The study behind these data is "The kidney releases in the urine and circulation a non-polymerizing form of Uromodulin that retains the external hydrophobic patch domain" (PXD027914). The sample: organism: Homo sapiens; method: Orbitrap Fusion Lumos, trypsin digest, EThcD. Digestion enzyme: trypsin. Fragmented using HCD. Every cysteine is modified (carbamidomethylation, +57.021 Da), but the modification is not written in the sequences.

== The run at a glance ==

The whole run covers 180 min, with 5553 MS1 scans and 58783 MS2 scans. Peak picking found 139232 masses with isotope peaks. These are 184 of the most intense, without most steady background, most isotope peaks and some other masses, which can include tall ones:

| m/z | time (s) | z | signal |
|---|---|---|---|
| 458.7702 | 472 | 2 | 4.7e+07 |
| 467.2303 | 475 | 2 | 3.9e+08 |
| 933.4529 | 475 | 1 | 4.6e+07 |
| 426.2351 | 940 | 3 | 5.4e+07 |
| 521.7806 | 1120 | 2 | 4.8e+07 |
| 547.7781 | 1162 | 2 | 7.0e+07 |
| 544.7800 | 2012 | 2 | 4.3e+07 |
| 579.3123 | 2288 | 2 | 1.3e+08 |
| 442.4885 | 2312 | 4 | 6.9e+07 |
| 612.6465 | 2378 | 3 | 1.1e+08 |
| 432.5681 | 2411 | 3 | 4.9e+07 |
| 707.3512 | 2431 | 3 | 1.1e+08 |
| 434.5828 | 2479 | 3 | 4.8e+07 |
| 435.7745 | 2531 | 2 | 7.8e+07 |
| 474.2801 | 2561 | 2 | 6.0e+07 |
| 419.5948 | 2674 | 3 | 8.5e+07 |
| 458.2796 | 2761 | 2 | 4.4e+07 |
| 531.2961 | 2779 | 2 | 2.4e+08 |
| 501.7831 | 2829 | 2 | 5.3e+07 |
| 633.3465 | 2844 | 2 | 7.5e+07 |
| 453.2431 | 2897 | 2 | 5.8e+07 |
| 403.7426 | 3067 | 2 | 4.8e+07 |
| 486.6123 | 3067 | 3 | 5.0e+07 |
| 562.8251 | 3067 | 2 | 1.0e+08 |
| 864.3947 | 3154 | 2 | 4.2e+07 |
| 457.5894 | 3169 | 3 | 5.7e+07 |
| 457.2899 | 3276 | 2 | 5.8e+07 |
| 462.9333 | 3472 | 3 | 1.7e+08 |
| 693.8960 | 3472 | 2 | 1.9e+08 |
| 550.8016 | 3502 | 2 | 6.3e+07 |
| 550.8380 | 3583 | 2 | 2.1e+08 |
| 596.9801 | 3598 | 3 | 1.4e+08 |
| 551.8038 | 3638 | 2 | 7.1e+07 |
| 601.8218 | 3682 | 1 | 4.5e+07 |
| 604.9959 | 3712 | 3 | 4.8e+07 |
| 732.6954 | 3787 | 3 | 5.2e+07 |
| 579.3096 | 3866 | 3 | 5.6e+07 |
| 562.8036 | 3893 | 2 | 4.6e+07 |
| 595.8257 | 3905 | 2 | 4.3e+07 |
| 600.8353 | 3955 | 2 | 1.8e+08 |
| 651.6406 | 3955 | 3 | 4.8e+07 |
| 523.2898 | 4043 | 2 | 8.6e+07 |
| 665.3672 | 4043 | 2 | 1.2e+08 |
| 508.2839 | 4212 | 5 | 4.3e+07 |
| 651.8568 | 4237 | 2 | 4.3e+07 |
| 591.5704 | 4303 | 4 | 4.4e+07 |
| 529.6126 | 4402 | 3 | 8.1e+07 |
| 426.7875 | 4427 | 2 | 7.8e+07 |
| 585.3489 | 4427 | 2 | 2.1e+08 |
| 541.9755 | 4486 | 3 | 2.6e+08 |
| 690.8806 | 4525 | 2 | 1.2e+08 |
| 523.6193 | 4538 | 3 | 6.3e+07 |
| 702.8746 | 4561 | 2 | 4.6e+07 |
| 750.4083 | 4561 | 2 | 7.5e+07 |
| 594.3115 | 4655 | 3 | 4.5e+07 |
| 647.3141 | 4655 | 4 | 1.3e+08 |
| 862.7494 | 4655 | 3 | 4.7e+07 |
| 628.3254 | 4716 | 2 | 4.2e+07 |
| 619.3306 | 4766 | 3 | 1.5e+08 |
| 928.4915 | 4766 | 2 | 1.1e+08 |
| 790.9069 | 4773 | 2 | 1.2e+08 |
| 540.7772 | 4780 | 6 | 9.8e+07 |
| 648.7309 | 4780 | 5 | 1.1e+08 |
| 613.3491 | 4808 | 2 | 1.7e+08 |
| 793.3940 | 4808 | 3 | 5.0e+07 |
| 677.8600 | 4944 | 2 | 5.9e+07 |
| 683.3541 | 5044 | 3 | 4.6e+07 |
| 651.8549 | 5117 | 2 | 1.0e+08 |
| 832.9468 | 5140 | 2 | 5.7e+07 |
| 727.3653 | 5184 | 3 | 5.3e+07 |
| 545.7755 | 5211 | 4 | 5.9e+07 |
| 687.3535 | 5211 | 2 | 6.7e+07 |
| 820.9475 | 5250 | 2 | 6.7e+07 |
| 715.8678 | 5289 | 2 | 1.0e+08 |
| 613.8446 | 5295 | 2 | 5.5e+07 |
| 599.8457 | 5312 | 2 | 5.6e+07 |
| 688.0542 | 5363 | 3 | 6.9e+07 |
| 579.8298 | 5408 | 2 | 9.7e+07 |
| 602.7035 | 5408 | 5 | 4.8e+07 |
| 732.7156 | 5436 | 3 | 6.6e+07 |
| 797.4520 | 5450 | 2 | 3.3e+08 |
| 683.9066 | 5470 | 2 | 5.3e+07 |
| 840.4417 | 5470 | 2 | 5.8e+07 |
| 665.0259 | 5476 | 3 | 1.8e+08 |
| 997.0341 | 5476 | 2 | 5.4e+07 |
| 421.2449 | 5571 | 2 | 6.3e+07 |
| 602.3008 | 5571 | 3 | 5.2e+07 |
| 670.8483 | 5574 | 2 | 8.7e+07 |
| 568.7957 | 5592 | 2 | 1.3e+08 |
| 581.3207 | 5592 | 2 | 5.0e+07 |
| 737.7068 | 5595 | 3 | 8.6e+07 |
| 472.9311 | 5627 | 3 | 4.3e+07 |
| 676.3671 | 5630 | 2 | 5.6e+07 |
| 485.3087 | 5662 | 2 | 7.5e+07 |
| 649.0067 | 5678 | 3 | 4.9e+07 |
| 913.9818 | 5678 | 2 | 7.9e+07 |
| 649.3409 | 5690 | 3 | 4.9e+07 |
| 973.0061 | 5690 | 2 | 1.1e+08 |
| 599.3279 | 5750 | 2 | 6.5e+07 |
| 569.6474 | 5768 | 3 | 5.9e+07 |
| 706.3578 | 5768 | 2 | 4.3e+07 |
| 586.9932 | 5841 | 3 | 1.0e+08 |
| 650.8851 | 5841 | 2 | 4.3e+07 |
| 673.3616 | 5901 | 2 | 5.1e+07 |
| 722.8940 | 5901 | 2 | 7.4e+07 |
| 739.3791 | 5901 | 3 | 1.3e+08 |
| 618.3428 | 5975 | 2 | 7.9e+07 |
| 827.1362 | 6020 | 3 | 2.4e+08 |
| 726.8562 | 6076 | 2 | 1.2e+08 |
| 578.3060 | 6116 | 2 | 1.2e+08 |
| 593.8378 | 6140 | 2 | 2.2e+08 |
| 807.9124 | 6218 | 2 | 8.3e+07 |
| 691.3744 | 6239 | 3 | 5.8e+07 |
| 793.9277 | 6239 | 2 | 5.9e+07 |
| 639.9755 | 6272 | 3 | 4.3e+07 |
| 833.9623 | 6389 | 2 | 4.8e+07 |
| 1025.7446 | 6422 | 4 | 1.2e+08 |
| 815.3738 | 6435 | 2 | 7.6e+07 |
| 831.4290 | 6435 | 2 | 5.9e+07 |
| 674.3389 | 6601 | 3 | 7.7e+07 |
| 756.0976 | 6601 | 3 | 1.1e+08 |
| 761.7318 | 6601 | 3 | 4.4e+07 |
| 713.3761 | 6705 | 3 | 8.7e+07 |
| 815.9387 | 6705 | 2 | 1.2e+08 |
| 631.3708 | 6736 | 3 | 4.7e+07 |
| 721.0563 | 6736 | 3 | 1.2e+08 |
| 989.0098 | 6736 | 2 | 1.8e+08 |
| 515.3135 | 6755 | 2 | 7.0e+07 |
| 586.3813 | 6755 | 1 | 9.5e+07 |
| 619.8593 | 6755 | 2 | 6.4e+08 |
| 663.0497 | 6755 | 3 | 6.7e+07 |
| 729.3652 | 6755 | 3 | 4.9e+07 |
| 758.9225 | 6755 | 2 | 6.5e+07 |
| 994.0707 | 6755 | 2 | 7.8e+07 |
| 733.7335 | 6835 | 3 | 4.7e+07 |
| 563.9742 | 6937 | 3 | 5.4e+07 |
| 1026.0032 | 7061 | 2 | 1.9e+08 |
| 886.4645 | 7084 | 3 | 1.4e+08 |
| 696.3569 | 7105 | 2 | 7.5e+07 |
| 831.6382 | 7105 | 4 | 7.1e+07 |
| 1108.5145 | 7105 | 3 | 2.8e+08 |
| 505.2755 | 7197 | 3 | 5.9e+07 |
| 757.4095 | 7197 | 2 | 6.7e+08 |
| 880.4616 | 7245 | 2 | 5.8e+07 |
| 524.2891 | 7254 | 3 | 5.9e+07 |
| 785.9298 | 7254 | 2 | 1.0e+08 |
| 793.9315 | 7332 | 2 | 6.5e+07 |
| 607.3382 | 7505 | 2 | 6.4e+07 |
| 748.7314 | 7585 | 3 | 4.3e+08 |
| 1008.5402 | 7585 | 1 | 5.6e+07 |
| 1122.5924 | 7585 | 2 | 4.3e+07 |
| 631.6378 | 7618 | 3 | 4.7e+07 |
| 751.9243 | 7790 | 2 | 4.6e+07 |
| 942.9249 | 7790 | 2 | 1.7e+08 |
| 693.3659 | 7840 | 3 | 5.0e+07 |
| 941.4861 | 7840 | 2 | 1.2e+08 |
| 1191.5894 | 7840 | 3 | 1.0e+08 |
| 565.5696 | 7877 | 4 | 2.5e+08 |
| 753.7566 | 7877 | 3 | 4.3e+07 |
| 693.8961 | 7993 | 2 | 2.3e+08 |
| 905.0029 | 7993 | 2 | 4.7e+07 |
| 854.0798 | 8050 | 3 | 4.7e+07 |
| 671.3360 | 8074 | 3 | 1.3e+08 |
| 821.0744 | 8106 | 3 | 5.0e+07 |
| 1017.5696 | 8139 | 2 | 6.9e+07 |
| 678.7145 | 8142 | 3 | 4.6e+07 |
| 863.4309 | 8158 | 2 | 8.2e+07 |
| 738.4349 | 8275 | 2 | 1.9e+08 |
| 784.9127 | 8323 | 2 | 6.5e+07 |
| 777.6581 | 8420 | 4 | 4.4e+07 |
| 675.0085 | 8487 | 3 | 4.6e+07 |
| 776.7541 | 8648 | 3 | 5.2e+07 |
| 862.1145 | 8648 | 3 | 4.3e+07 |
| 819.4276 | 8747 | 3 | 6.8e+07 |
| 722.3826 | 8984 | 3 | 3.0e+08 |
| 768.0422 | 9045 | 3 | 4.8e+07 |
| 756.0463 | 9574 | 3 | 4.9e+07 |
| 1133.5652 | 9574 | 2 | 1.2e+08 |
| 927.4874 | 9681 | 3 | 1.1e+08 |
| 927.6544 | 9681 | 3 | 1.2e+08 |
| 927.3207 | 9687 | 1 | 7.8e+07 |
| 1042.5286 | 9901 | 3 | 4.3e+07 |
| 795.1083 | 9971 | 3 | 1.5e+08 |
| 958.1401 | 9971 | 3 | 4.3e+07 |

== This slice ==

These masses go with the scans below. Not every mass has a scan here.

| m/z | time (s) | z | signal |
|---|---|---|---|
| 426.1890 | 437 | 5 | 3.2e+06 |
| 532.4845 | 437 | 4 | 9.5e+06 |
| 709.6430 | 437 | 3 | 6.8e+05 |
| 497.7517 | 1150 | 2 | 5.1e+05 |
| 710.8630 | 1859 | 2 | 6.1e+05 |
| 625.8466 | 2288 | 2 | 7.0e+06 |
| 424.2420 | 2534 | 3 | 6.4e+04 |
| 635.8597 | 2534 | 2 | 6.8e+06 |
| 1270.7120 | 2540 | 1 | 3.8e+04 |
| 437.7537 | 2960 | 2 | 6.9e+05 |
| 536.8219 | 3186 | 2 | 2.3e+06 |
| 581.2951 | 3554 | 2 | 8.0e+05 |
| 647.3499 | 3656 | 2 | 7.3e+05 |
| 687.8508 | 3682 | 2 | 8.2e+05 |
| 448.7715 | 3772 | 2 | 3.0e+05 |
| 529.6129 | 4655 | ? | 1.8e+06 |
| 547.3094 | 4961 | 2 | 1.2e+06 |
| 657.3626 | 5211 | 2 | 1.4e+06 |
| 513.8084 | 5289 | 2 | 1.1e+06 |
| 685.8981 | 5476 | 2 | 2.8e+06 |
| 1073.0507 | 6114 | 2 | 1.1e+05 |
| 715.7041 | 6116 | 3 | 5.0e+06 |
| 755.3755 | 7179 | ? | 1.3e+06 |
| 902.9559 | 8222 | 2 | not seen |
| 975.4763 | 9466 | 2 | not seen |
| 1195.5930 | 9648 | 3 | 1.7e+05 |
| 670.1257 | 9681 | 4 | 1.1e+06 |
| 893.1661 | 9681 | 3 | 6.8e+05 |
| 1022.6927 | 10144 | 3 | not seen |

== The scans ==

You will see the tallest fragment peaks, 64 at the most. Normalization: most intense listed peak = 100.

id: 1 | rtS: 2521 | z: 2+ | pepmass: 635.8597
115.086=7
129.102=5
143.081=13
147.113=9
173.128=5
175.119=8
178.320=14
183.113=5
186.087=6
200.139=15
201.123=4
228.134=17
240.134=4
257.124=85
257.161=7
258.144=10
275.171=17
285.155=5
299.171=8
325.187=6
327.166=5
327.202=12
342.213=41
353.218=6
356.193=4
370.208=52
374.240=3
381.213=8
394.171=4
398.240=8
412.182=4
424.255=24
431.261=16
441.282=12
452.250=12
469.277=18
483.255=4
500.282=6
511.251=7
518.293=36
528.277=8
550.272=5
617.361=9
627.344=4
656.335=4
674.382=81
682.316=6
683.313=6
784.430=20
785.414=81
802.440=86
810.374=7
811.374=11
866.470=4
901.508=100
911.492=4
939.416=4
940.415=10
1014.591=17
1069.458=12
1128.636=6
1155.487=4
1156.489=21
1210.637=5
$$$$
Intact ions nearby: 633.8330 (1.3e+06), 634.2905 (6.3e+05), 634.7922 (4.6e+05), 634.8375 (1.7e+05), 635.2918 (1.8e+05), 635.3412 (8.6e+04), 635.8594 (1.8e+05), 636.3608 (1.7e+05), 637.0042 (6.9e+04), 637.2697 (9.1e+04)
Assignment: AANLVQGVSGVQK
Chance of being right: 99%
Could also be: nothing close
Labelled peaks:
115.086	a2
129.102	y1-H2O
143.081	b2
147.113	y1
186.087	internal-AN
200.139	internal-NL-CO
228.134	internal-NL
257.124	b3
257.161	y2-H2O
258.144	y2-NH3
275.171	y2
285.155	internal-VQG
299.171	internal-ANL
327.202	internal-NLV
342.213	a4
370.208	b4
374.240	y3
398.240	internal-ANLV
431.261	y4
441.282	a5
452.250	b5-NH3
469.277	b5
500.282	y5-H2O
518.293	y5
617.361	y6
627.344	precursor-NH3++
674.382	y7
784.430	y8-H2O
785.414	y8-NH3
802.440	y8
901.508	y9
1014.591	y10
1128.636	y11

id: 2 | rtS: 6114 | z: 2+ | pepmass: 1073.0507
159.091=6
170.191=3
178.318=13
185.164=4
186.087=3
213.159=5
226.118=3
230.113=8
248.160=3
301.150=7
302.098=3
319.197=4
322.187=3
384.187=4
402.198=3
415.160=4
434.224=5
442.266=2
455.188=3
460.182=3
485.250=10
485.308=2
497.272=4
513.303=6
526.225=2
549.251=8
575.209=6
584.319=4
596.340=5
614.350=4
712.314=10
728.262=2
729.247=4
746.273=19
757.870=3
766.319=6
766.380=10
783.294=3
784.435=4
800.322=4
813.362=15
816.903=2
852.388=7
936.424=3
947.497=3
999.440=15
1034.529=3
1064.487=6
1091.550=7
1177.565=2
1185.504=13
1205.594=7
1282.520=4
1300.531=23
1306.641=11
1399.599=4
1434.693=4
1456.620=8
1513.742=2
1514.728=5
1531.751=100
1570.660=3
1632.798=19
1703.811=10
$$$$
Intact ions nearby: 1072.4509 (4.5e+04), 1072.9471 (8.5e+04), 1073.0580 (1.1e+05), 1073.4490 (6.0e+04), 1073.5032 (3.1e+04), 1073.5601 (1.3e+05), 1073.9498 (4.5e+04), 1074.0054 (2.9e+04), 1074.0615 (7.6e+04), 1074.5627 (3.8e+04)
Assignment: LVTQATPQTNGSYSLVYFR
Chance of being right: 99%
Could also be: nothing close
Labelled peaks:
185.164	a2
213.159	b2
226.118	internal-PQ
230.113	internal-TQ
301.150	internal-TQA
322.187	y2
402.198	internal-TQAT
442.266	b4
485.250	y3
485.308	a5
513.303	b5
584.319	y4
596.340	b6-H2O
614.350	b6
757.870	y13-NH3++
766.380	y13++
784.435	y6
816.903	y14++
947.497	y7
1034.529	y8
1091.550	y9
1205.594	y10
1306.641	y11
1434.693	y12
1513.742	y13-H2O
1514.728	y13-NH3
1531.751	y13
1632.798	y14
Further peaks fit a co-eluting peptide: QGLGSPGDEQLQAVWCSADK/2 at m/z 1073.50, with b2 186.087, y6 766.319, y8 936.424, y9 1064.487, y10 1177.565

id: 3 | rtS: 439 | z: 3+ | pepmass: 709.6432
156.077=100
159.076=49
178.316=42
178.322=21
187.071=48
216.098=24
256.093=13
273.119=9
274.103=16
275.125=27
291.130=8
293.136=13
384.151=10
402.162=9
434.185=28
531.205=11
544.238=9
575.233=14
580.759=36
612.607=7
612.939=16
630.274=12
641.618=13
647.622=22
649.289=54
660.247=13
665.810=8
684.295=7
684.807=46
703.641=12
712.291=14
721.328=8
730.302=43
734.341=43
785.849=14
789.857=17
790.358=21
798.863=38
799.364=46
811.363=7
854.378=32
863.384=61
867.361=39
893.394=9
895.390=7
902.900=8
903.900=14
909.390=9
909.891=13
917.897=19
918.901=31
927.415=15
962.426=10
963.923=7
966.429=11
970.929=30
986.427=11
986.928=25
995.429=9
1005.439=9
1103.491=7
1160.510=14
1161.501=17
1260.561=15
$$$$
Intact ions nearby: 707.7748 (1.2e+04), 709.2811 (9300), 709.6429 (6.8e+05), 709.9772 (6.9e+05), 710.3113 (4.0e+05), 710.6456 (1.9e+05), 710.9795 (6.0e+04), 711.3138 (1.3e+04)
Assignment: DASQEEVAHGHVHGEGGHHH
Chance of being right: 99%
Could also be: nothing close
Labelled peaks:
156.077	y1
159.076	a2
187.071	b2
216.098	internal-SQ
256.093	b3-H2O
274.103	b3
275.125	y2-H2O
293.136	y2
384.151	b4-H2O
402.162	b4
434.185	y8++
531.205	b5
544.238	y5
580.759	y11++
647.622	y18+++
649.289	y12++
660.247	b6
684.807	y13++
703.641	precursor-H2O+++
712.291	y7-H2O
730.302	y7
734.341	y14++
789.857	y15-H2O++
790.358	y15-H2O++ M+1
798.863	y15++
799.364	y15++ M+1
854.378	y16-H2O++
863.384	y16++
867.361	y8
909.390	b18-NH3++
909.891	b18-NH3++ M+1
917.897	b18++
918.901	y17-NH3++
927.415	y17++
966.429	y9
970.929	y18++
986.427	b19++
986.928	b19++ M+1
1103.491	y10
1160.510	y11
1161.501	b11
1260.561	b12

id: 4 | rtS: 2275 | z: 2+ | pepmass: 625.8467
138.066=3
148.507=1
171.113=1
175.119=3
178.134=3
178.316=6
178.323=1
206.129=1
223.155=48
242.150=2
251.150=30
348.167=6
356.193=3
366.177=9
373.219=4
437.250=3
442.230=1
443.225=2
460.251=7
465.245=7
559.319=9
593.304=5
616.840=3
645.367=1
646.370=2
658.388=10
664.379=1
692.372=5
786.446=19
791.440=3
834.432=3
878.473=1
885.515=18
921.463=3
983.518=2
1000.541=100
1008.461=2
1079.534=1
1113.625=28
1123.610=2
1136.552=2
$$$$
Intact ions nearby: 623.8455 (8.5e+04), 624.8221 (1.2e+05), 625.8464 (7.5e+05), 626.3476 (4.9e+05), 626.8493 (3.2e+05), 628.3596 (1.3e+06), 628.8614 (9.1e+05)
Assignment: HIDVQVVSPTR
Chance of being right: 99%
Could also be: nothing close
Labelled peaks:
175.119	y1
223.155	a2
251.150	b2
348.167	b3-H2O
356.193	y3-NH3
366.177	b3
373.219	y3
437.250	a4
442.230	internal-DVQV
443.225	y4-NH3
460.251	y4
465.245	b4
559.319	y5
593.304	b5
616.840	precursor-H2O++
658.388	y6
664.379	a6
692.372	b6
786.446	y7
791.440	b7
878.473	b8
885.515	y8
983.518	y9-NH3
1000.541	y9
1113.625	y10

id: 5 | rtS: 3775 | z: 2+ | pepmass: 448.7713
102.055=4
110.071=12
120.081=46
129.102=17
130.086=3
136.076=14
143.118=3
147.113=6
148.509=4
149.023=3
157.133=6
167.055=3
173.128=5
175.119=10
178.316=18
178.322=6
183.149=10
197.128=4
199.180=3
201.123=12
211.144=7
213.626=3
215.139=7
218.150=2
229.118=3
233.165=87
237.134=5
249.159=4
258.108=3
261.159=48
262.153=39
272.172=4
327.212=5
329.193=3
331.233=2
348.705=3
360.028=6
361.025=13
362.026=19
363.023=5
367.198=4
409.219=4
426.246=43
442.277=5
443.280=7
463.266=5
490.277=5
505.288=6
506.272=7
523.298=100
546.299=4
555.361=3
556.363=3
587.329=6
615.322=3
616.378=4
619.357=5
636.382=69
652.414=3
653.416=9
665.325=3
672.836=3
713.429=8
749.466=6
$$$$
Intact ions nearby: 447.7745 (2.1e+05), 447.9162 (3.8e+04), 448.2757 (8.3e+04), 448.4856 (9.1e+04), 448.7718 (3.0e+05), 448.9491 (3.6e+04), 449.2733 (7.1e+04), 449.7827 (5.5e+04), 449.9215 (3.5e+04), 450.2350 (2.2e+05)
Assignment: FILPPGPR
Chance of being right: 99%
Could also be: nothing close
Labelled peaks:
120.081	imm(F)
175.119	y1
183.149	internal-LP-CO
211.144	internal-LP
213.626	y4++
233.165	a2
261.159	b2
262.153	y5++
272.172	y2
329.193	y3
409.219	y4-NH3
426.246	y4
506.272	y5-NH3
523.298	y5
619.357	y6-NH3
636.382	y6
749.466	y7

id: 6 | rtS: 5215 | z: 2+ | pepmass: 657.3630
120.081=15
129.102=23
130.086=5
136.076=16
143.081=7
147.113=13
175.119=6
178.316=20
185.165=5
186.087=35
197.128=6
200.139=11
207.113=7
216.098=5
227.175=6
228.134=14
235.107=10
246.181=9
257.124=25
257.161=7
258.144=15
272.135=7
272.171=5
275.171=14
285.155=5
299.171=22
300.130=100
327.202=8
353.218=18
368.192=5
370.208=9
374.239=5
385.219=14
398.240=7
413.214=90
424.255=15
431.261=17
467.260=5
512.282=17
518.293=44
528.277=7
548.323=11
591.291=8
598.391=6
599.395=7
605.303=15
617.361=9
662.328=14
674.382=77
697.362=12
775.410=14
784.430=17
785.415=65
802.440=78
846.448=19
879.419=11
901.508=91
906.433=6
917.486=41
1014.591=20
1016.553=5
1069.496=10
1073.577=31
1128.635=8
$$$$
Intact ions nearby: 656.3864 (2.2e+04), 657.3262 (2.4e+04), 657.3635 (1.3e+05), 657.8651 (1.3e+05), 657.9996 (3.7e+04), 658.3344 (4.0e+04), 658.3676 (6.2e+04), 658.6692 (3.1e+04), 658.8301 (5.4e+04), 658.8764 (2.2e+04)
Against scan 1, this peptide measures about 43.01 Da heavier. Recurring here: that scan's y4, y5, y6, y7, y8, y9, y10 and y11. Moved by the same mass: that scan's b2 to 186.087, b3 to 300.130, b4 to 413.214, b5 to 512.282.
Assignment: (+43.01)-AANLVQGVSGVQK
Chance of being right: 90%
Could also be: nothing close
Labelled peaks:
129.102	y1-H2O
130.086	y1-NH3
147.113	y1
186.087	b2
200.139	internal-NL-CO
228.134	internal-NL
257.161	y2-H2O
258.144	y2-NH3
272.135	a3
275.171	y2
285.155	internal-VQG
299.171	internal-ANL
300.130	b3
327.202	internal-NLV
374.239	y3
385.219	a4
398.240	internal-ANLV
413.214	b4
431.261	y4
512.282	b5
518.293	y5
617.361	y6
674.382	y7
697.362	b7
784.430	y8-H2O
785.415	y8-NH3
802.440	y8
901.508	y9
1014.591	y10
1128.635	y11

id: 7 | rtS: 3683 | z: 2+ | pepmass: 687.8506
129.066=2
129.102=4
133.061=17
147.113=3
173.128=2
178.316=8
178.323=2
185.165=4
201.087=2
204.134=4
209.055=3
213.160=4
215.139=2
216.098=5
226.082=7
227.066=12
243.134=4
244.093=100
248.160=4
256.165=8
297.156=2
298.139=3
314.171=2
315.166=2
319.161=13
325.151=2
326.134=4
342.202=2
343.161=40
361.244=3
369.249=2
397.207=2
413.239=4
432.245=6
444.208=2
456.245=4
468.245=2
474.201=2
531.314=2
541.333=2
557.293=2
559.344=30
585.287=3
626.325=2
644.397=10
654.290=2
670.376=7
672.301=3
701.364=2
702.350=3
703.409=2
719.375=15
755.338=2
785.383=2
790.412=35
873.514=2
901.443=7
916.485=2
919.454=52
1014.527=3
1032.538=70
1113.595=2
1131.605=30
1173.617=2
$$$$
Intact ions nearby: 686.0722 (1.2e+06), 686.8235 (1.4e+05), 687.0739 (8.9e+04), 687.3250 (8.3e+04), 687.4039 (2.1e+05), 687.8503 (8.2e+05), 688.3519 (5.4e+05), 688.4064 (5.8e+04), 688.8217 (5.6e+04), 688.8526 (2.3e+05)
Assignment: DQVLEACPTLTK
Chance of being right: 99%
Could also be: nothing close
Labelled peaks:
129.102	y1-H2O
147.113	y1
185.165	internal-VL-CO
201.087	internal-EA
213.160	internal-VL
215.139	internal-TL
216.098	a2
226.082	b2-H2O
227.066	b2-NH3
243.134	internal-LE
244.093	b2
248.160	y2
314.171	internal-LEA
315.166	a3
325.151	b3-H2O
326.134	b3-NH3
342.202	internal-VLE
343.161	b3
361.244	y3
413.239	internal-VLEA
456.245	b4
474.201	internal-LEAC
541.333	y5-H2O
557.293	a5
559.344	y5
585.287	b5
701.364	y6-H2O
702.350	y6-NH3
719.375	y6
790.412	y7
901.443	y8-H2O
919.454	y8
1014.527	y9-H2O
1032.538	y9
1113.595	y10-H2O
1131.605	y10

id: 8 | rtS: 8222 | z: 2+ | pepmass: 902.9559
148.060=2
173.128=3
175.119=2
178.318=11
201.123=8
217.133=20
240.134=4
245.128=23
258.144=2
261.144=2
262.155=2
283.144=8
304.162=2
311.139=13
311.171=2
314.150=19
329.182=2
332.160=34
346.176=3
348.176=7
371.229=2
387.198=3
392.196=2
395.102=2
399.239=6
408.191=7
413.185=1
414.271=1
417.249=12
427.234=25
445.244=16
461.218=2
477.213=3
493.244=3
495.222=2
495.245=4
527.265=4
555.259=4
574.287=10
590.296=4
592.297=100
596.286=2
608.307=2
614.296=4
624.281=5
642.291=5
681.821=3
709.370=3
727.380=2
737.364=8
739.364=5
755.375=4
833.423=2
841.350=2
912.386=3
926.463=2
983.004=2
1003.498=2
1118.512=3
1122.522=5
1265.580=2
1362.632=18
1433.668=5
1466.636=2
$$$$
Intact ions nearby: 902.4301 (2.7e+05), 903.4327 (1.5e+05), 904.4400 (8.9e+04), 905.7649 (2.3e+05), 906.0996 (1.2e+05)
Assignment: unidentified

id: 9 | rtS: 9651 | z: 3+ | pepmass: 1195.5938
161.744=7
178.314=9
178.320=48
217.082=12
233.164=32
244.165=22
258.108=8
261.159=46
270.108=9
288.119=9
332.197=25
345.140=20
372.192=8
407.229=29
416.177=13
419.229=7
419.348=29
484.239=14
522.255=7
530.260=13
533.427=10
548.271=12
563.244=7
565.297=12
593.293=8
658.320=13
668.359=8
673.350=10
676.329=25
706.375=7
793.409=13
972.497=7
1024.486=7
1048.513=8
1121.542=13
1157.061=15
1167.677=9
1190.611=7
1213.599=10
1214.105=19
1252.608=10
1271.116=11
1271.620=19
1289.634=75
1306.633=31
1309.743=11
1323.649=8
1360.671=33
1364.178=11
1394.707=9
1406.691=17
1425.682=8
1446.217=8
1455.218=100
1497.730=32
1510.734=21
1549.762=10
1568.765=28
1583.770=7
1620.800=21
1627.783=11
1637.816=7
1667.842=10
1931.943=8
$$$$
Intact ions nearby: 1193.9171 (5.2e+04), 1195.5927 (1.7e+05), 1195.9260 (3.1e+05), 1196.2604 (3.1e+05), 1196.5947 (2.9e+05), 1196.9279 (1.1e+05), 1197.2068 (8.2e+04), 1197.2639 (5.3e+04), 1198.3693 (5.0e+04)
Assignment: FLASEQPSIADIAFYTYVAHAPEGNVSLADYPK
Chance of being right: 99%
Could also be: nothing close
Labelled peaks:
217.082	internal-SE
233.164	a2
244.165	y2
258.108	internal-EQ
261.159	b2
270.108	internal-ASE-H2O
288.119	internal-ASE
332.197	b3
345.140	internal-SEQ
407.229	y3
416.177	internal-ASEQ
419.229	b4
484.239	internal-PSIAD
522.255	y4
530.260	b5-H2O
548.271	b5
593.293	y5
658.320	b6-H2O
676.329	b6
706.375	y6
793.409	y7
1121.542	y20++
1157.061	y21++
1213.599	y22++
1214.105	y22++ M+1
1252.608	b23-H2O++
1271.116	y23++
1271.620	y12-H2O
1289.634	y12
1306.633	y24++
1360.671	y13
1406.691	y26++
1446.217	y27-H2O++
1455.218	y27++
1497.730	y14
1510.734	y28-NH3++
1568.765	y15
1583.770	y29++
1667.842	y16
1931.943	y18

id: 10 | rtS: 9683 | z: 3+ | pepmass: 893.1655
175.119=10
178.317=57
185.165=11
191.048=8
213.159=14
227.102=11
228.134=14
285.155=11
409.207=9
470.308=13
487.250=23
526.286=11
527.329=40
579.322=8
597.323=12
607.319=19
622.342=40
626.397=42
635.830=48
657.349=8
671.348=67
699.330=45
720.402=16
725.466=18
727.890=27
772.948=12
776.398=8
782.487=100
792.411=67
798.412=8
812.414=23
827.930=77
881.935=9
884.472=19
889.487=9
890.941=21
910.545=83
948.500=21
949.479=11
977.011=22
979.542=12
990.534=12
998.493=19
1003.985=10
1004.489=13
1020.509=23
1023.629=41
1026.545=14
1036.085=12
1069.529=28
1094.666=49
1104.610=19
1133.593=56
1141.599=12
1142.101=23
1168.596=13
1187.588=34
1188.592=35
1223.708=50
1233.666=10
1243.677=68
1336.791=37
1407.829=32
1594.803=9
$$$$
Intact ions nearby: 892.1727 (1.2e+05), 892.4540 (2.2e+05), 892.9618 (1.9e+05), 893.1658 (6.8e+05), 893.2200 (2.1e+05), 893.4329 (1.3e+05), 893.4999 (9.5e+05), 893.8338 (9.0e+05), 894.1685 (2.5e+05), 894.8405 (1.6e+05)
Assignment: VLEQHINDAIHALEALQGVVGPVVR
Chance of being right: 99%
Could also be: nothing close
Labelled peaks:
175.119	y1
185.165	a2
213.159	b2
228.134	internal-IN
285.155	internal-QGV
470.308	y4
527.329	y5
579.322	a5
607.319	b5
626.397	y6
635.830	b11++
671.348	b12++
720.402	b6
725.466	y7
727.890	b13++
772.948	y15++
782.487	y8
792.411	b14++
827.930	b15++
884.472	b16++
910.545	y9
948.500	b17++
949.479	b8
977.011	b18++
979.542	y19++
1020.509	b9
1023.629	y10
1026.545	b19++
1036.085	y20++
1094.666	y11
1133.593	b10
1223.708	y12
1243.677	b24-NH3++
1336.791	y13
1407.829	y14

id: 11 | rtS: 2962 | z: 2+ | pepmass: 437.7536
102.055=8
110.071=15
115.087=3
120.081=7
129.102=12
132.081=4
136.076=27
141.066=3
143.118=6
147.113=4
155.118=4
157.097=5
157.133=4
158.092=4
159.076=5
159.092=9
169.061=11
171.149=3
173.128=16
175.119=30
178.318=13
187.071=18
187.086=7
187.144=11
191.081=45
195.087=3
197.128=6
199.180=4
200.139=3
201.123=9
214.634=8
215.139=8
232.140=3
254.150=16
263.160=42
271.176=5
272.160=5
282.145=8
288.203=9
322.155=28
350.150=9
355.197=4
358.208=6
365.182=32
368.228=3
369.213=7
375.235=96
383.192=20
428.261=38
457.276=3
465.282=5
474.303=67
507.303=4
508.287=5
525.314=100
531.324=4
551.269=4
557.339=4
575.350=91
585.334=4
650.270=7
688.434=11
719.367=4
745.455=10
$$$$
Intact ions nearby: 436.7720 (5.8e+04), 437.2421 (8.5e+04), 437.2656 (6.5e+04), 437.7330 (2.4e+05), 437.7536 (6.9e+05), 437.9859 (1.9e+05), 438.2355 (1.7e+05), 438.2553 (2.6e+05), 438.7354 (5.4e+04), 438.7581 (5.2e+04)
Assignment: (+42.01)-SGLLSSIR
Chance of being right: 95%
Could also be: nothing close
Labelled peaks:
102.055	a1
158.092	y1-NH3
159.076	a2
169.061	b2-H2O
175.119	y1
187.071	b2
271.176	y2-NH3
272.160	a3
282.145	b3-H2O
288.203	y2
358.208	y3-NH3
375.235	y3
557.339	y5-H2O
575.350	y5
688.434	y6
745.455	y7

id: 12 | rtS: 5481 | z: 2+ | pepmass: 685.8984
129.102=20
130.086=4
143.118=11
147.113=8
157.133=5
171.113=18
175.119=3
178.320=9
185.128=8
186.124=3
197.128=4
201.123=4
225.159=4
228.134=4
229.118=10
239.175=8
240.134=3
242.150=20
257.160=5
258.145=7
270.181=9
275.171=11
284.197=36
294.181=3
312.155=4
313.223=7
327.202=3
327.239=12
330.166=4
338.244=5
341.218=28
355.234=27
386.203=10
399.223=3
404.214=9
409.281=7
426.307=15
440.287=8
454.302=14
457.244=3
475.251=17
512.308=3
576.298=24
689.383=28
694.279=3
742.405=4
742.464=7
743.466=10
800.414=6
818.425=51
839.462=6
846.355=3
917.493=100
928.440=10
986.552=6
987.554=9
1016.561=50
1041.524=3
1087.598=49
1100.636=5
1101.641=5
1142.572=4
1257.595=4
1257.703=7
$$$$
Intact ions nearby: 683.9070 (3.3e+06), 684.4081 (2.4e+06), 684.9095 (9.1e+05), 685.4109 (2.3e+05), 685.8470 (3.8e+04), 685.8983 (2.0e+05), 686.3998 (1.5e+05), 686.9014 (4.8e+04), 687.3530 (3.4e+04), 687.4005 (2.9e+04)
Assignment: LGIAVVELTAEQK
Chance of being right: 99%
Could also be: nothing close
Labelled peaks:
129.102	y1-H2O
130.086	y1-NH3
143.118	a2
147.113	y1
157.133	internal-IA-CO
171.113	b2
185.128	internal-IA
201.123	internal-VE-CO
229.118	internal-VE
242.150	internal-GIA
257.160	y2-H2O
258.145	y2-NH3
270.181	internal-AVV
275.171	y2
284.197	b3
327.239	a4
341.218	internal-GIAV
355.234	b4
386.203	y3-H2O
399.223	internal-AVVE
404.214	y3
426.307	a5
454.302	b5
457.244	y4-H2O
475.251	y4
576.298	y5
689.383	y6
800.414	y7-H2O
818.425	y7
917.493	y8
1016.561	y9
1087.598	y10
1257.703	y12

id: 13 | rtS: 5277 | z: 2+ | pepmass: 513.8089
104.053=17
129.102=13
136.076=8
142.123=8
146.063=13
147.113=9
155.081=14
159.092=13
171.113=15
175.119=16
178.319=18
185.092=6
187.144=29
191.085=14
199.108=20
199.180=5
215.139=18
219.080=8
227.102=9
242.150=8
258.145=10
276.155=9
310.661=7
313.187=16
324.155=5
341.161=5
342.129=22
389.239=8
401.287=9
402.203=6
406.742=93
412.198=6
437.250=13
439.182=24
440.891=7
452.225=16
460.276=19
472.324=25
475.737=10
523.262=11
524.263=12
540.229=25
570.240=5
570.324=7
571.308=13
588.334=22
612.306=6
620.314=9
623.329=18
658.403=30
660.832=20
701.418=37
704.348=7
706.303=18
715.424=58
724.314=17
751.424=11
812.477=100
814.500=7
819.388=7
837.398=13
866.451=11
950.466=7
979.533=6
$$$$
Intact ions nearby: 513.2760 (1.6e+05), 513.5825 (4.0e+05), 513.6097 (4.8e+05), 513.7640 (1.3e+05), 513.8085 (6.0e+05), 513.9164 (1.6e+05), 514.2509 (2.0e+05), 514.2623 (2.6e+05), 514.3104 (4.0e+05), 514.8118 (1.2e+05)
Assignment: ITPGWALLR
Chance of being right: 99%
Could also be: nothing close
Labelled peaks:
159.092	imm(W)
175.119	y1
187.144	a2
215.139	b2
341.161	internal-PGW
401.287	y3
406.742	y7++
412.198	internal-PGWA
472.324	y4
658.403	y5
715.424	y6
812.477	y7
Further peaks fit a co-eluting peptide: TPPEDPSIIQAIEK/3 at m/z 513.28, with y1 147.113, b2 199.108, y2 276.155, y3 389.239, y4 460.276, b5 540.229, y5 588.334, y6 701.418, b7 724.314, y7 814.500, b8 837.398

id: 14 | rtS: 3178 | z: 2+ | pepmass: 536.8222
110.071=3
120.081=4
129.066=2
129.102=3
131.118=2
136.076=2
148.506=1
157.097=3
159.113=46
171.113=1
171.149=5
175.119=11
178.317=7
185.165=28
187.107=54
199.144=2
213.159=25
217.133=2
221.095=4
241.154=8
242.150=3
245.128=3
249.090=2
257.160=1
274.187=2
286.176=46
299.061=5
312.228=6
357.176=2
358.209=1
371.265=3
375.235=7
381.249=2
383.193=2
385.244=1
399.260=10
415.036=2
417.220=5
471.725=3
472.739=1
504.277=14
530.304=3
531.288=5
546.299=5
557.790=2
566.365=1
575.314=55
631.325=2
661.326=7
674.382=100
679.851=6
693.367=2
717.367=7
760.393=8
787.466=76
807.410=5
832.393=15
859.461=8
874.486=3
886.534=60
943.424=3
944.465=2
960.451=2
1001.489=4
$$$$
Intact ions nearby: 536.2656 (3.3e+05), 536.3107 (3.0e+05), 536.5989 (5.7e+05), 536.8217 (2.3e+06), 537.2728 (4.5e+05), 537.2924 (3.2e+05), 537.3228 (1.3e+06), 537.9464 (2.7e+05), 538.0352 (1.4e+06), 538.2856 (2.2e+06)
Assignment: SVVIVAETVR
Chance of being right: 99%
Could also be: nothing close
Labelled peaks:
159.113	a2
171.113	internal-VA
171.149	internal-VV-CO
175.119	y1
185.165	internal-VI-CO
187.107	b2
199.144	internal-VV
213.159	internal-VI
257.160	y2-NH3
274.187	y2
286.176	b3
312.228	internal-VVI
358.209	y3-NH3
371.265	a4
375.235	y3
381.249	b4-H2O
399.260	b4
504.277	y4
575.314	y5
674.382	y6
787.466	y7
886.534	y8

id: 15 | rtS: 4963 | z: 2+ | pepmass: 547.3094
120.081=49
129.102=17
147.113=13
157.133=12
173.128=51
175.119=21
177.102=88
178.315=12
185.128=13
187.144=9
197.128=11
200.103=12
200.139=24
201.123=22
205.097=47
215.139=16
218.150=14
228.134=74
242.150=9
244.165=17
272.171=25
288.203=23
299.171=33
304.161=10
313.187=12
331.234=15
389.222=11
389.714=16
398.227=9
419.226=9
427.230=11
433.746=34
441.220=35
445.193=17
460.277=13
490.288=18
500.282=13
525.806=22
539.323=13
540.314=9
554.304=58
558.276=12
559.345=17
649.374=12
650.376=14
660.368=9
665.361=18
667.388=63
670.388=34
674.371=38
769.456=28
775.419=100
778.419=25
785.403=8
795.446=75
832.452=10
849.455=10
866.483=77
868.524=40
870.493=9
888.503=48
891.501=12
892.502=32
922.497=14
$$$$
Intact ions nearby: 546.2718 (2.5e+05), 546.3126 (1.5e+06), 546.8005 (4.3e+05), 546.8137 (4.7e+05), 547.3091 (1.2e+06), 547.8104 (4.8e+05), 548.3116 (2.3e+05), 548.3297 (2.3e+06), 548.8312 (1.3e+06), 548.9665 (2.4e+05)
Assignment: QIANLLHER
Chance of being right: 90%
Could also be: nothing close
Labelled peaks:
175.119	y1
242.150	b2
304.161	y2
313.187	b3
427.230	b4
441.220	y3
540.314	b5
554.304	y4
649.374	y5-H2O
667.388	y5
Further peaks fit a co-eluting peptide: GFLTDVEIAK/2 at m/z 546.80, with y1 147.113, b2 205.097, y2 218.150, y3 331.234, b4 419.226, y4 460.277, y5 559.345, y6 674.371, y7 775.419, y8 888.503

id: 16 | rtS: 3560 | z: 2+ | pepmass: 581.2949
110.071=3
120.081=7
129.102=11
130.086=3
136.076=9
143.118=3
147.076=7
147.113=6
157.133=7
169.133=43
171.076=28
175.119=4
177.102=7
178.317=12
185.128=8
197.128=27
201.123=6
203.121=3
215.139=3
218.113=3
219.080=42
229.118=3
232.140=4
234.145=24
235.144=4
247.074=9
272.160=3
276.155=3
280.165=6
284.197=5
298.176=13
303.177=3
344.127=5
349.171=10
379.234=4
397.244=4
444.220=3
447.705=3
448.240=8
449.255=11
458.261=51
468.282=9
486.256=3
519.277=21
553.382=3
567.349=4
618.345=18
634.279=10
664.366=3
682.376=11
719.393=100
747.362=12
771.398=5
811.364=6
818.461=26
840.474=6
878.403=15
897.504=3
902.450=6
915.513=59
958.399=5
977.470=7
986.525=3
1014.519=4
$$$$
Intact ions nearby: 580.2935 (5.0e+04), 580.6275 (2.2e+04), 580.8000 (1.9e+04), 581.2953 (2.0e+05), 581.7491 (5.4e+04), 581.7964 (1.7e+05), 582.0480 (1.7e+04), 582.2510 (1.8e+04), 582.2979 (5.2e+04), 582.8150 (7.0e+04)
Assignment: DMPVTVAVDSK
Chance of being right: 99%
Could also be: nothing close
Labelled peaks:
129.102	y1-H2O
130.086	y1-NH3
147.113	y1
169.133	internal-PV-CO
197.128	internal-PV
201.123	internal-VT
219.080	a2
234.145	y2
247.074	b2
272.160	internal-TVA
280.165	internal-PVT-H2O
298.176	internal-PVT
344.127	b3
349.171	y3
397.244	internal-PVTV
448.240	y4
449.255	y9-H2O++
458.261	y9++
468.282	internal-PVTVA
519.277	y5
567.349	internal-PVTVAV
618.345	y6
719.393	y7
818.461	y8
897.504	y9-H2O
915.513	y9

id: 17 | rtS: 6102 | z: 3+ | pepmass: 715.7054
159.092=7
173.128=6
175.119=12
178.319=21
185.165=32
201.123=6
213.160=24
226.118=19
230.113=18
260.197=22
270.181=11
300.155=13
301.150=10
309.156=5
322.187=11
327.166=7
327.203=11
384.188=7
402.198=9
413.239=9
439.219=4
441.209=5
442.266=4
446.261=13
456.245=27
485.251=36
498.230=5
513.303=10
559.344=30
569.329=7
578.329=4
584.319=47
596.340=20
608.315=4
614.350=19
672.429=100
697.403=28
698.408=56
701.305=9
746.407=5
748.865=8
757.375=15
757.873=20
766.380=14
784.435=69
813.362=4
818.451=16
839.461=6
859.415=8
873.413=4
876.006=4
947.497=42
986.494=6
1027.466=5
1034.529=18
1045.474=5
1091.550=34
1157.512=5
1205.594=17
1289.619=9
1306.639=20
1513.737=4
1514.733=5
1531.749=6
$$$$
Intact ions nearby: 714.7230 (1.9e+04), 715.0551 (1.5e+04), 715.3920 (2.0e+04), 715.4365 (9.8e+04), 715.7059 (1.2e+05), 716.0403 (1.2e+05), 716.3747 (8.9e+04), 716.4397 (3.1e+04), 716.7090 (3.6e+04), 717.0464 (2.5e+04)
The same neutral mass as scan 2, in a different charge state and at about the same time. Shared peaks include scan 2's y6, y7, y8, y9, y10, y11, y13 and y13++.
Assignment: LVTQATPQTNGSYSLVYFR
Chance of being right: 99%
Could also be: nothing close
Labelled peaks:
173.128	internal-VT-CO
175.119	y1
185.165	a2
201.123	internal-VT
213.160	b2
226.118	internal-PQ
230.113	internal-TQ
301.150	internal-TQA
309.156	internal-TPQ-H2O
322.187	y2
327.166	internal-TPQ
402.198	internal-TQAT
441.209	internal-PQTN
442.266	b4
485.251	y3
498.230	internal-PQTNG
513.303	b5
584.319	y4
596.340	b6-H2O
614.350	b6
697.403	y5
757.375	y13-H2O++
757.873	y13-NH3++
766.380	y13++
784.435	y6
839.461	b8
947.497	y7
1034.529	y8
1091.550	y9
1205.594	y10
1289.619	y11-NH3
1306.639	y11
1513.737	y13-H2O
1514.733	y13-NH3
1531.749	y13

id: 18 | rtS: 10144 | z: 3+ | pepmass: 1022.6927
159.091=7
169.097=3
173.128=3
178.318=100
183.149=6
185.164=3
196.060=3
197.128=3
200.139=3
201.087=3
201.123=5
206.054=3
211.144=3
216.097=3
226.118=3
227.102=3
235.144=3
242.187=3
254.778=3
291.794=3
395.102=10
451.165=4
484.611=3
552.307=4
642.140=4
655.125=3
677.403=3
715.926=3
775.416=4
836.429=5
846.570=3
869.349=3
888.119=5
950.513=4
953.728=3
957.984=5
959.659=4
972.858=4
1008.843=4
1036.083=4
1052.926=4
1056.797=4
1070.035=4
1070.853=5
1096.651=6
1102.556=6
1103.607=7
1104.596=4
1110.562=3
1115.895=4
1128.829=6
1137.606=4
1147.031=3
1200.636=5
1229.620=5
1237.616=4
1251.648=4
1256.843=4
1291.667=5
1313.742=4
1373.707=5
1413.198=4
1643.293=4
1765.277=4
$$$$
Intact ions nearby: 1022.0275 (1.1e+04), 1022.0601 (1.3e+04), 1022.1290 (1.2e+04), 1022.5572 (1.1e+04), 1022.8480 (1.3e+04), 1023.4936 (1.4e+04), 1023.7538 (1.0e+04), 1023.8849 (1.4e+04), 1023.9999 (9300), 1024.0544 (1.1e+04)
Assignment: unidentified

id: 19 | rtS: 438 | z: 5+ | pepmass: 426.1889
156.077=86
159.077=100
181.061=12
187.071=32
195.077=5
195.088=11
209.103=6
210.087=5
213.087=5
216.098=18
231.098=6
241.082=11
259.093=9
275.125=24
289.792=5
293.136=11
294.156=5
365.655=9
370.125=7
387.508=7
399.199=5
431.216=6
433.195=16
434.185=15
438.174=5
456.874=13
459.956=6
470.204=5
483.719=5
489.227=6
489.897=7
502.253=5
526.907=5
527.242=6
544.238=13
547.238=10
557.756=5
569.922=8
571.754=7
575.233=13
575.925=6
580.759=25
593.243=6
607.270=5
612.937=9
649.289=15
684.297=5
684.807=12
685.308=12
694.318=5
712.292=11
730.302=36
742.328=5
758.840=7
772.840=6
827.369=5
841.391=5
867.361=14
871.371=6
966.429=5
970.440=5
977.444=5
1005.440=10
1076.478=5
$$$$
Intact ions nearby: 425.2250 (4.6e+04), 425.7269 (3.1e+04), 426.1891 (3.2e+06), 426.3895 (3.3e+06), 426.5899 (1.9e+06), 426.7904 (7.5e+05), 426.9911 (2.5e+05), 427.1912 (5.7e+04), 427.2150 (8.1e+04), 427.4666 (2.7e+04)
Same neutral mass as scan 3, in a different charge state and at about the same time. The peaks in common include scan 3's y5, y7, y8, y8++, y9, y11++, y12++ and y13++.
Assignment: DASQEEVAHGHVHGEGGHHH
Chance of being right: 99%
Could also be: nothing close
Labelled peaks:
156.077	y1
159.077	a2
187.071	b2
195.088	internal-HG
209.103	internal-AH
216.098	internal-SQ
231.098	internal-EE-CO
241.082	internal-EE-H2O
259.093	internal-EE
275.125	y2-H2O
289.792	y8+++
293.136	y2
294.156	internal-GHV
365.655	y7++
387.508	y11+++
431.216	internal-HGHV
433.195	y12+++
434.185	y8++
456.874	y13+++
483.719	y9++
489.897	y14+++
544.238	y5
571.754	y11-H2O++
575.925	y16+++
580.759	y11++
649.289	y12++
684.807	y13++
685.308	y13++ M+1
712.292	y7-H2O
730.302	y7
867.361	y8
966.429	y9

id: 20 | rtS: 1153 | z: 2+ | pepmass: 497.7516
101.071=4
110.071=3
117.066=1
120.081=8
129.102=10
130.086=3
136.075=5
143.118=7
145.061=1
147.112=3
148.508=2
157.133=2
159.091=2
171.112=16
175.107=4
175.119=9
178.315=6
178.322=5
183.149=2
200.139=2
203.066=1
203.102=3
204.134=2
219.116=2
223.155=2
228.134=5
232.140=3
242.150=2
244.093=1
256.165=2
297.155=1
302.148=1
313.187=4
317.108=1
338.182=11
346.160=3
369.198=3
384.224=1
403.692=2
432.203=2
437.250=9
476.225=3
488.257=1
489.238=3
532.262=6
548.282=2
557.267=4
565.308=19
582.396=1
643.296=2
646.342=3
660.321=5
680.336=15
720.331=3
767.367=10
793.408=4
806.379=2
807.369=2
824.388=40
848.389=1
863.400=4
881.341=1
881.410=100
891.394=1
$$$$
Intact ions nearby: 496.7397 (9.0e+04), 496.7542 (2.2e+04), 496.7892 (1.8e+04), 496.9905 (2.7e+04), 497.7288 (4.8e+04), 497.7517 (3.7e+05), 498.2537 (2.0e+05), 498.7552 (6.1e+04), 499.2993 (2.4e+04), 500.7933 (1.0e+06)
Assignment: LGGSDQVYR
Chance of being right: 99%
Could also be: nothing close
Labelled peaks:
101.071	imm(Q)
117.066	internal-GS-CO
136.075	imm(Y)
143.118	a2
145.061	internal-GS
171.112	b2
175.119	y1
200.139	a3
203.066	internal-SD
228.134	b3
244.093	internal-DQ
297.155	b4-H2O
317.108	internal-GGSD
338.182	y2
403.692	y7-H2O++
432.203	y8-H2O++
437.250	y3
489.238	precursor-NH3++
548.282	y4-NH3
565.308	y4
680.336	y5
767.367	y6
806.379	y7-H2O
807.369	y7-NH3
824.388	y7
863.400	y8-H2O
881.410	y8

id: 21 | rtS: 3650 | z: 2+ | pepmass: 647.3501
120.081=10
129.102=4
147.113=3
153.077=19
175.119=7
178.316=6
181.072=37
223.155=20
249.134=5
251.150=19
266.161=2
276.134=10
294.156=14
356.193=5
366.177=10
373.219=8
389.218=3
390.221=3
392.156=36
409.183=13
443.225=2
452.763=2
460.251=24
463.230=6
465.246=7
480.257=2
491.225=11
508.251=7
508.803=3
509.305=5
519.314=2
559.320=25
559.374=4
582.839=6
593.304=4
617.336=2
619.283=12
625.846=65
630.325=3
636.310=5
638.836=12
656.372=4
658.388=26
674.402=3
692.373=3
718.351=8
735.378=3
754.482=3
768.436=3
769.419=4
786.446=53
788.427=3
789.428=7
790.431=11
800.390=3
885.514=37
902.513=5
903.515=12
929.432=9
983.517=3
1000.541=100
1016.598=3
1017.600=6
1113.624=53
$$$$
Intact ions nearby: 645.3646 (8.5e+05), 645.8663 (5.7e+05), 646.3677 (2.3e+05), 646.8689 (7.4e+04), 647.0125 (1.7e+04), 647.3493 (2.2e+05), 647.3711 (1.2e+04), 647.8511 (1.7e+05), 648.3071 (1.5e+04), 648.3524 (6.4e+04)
Against scan 4, this peptide measures about 43.01 Da heavier. The peaks in common include that scan's y3, y4, y5, y6, y7, y8, y9 and y10. Moved by the same mass: that scan's b2 to 294.156, b3 to 409.183, b4 to 508.251, b5 to 636.310, b6 to 735.378.
Assignment: (+43.01)-HIDVQVVSPTR
Chance of being right: 90%
Could also be: nothing close
Labelled peaks:
153.077	a1
175.119	y1
181.072	b1
266.161	a2
294.156	b2
356.193	y3-NH3
373.219	y3
409.183	b3
443.225	y4-NH3
460.251	y4
480.257	a4
508.251	b4
559.320	y5
619.283	b5-NH3
636.310	b5
638.836	precursor-NH3++
658.388	y6
718.351	b6-NH3
735.378	b6
768.436	y7-H2O
769.419	y7-NH3
786.446	y7
885.514	y8
983.517	y9-NH3
1000.541	y9
1113.624	y10

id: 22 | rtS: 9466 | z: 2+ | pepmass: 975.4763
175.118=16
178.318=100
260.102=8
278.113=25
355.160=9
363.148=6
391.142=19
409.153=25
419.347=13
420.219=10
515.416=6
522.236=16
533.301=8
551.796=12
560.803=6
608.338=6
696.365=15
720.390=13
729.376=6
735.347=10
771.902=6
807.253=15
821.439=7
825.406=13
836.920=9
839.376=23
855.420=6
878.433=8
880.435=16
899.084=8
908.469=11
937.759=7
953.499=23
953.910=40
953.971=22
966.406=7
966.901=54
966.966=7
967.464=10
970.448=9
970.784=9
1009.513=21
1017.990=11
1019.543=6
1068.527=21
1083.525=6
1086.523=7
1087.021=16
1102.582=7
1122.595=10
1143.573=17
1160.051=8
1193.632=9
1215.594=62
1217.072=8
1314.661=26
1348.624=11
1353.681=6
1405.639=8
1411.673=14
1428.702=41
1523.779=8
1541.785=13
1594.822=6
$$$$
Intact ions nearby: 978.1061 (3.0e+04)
Assignment: unassigned

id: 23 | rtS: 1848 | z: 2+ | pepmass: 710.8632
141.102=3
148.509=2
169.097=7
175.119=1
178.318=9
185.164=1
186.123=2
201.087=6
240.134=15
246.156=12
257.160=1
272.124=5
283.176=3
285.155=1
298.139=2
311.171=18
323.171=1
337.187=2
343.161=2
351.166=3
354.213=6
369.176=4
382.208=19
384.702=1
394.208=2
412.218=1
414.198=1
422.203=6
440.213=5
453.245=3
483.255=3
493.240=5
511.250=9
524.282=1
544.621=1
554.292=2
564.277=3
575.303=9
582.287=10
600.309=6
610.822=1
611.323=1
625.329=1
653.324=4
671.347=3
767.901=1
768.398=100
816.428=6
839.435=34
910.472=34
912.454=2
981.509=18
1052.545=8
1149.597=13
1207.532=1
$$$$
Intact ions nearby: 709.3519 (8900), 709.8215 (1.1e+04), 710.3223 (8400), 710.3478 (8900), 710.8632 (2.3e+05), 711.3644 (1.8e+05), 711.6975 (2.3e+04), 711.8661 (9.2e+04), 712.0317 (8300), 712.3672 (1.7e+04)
Assignment: EAAPAAAAPAPAADAR
Chance of being right: 99%
Could also be: nothing close
Labelled peaks:
141.102	internal-AP-CO
169.097	internal-AP
175.119	y1
201.087	b2
240.134	internal-AAP
246.156	y2
272.124	b3
285.155	internal-AAAA
311.171	internal-AAPA
337.187	internal-APAP
351.166	b4-H2O
369.176	b4
382.208	internal-PAAAA
384.702	y8++
412.218	a5
422.203	b5-H2O
440.213	b5
483.255	a6
493.240	b6-H2O
511.250	b6
554.292	a7
564.277	b7-H2O
575.303	y13++
582.287	b7
600.309	y6
610.822	y14++
611.323	y14++ M+1
625.329	a8
653.324	b8
671.347	y7
768.398	y8
839.435	y9
910.472	y10
981.509	y11
1052.545	y12
1149.597	y13

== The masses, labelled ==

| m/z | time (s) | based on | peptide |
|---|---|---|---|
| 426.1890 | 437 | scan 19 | DASQEEVAHGHVHGEGGHHH |
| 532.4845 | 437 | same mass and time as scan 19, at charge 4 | DASQEEVAHGHVHGEGGHHH |
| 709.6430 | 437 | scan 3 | DASQEEVAHGHVHGEGGHHH |
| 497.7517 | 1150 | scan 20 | LGGSDQVYR |
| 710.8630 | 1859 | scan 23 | EAAPAAAAPAPAADAR |
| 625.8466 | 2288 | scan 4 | HIDVQVVSPTR |
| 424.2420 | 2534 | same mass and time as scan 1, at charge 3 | AANLVQGVSGVQK |
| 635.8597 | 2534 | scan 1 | AANLVQGVSGVQK |
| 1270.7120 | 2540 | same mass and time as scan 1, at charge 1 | AANLVQGVSGVQK |
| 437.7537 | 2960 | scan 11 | (+42.01)-SGLLSSIR |
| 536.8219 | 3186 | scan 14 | SVVIVAETVR |
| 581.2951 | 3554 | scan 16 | DMPVTVAVDSK |
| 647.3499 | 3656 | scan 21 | (+43.01)-HIDVQVVSPTR |
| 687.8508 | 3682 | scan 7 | DQVLEACPTLTK |
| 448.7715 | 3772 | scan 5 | FILPPGPR |
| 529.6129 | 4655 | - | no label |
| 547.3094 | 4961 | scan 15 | QIANLLHER |
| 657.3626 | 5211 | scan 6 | (+43.01)-AANLVQGVSGVQK |
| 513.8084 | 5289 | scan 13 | ITPGWALLR |
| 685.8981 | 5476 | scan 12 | LGIAVVELTAEQK |
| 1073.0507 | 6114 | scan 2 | LVTQATPQTNGSYSLVYFR |
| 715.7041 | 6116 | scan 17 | LVTQATPQTNGSYSLVYFR |
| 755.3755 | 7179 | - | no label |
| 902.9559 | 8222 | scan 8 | no label |
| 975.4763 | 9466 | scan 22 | no label |
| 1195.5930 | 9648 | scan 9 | FLASEQPSIADIAFYTYVAHAPEGNVSLADYPK |
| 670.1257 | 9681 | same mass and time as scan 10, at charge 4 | VLEQHINDAIHALEALQGVVGPVVR |
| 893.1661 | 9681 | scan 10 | VLEQHINDAIHALEALQGVVGPVVR |
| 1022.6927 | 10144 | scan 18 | no label |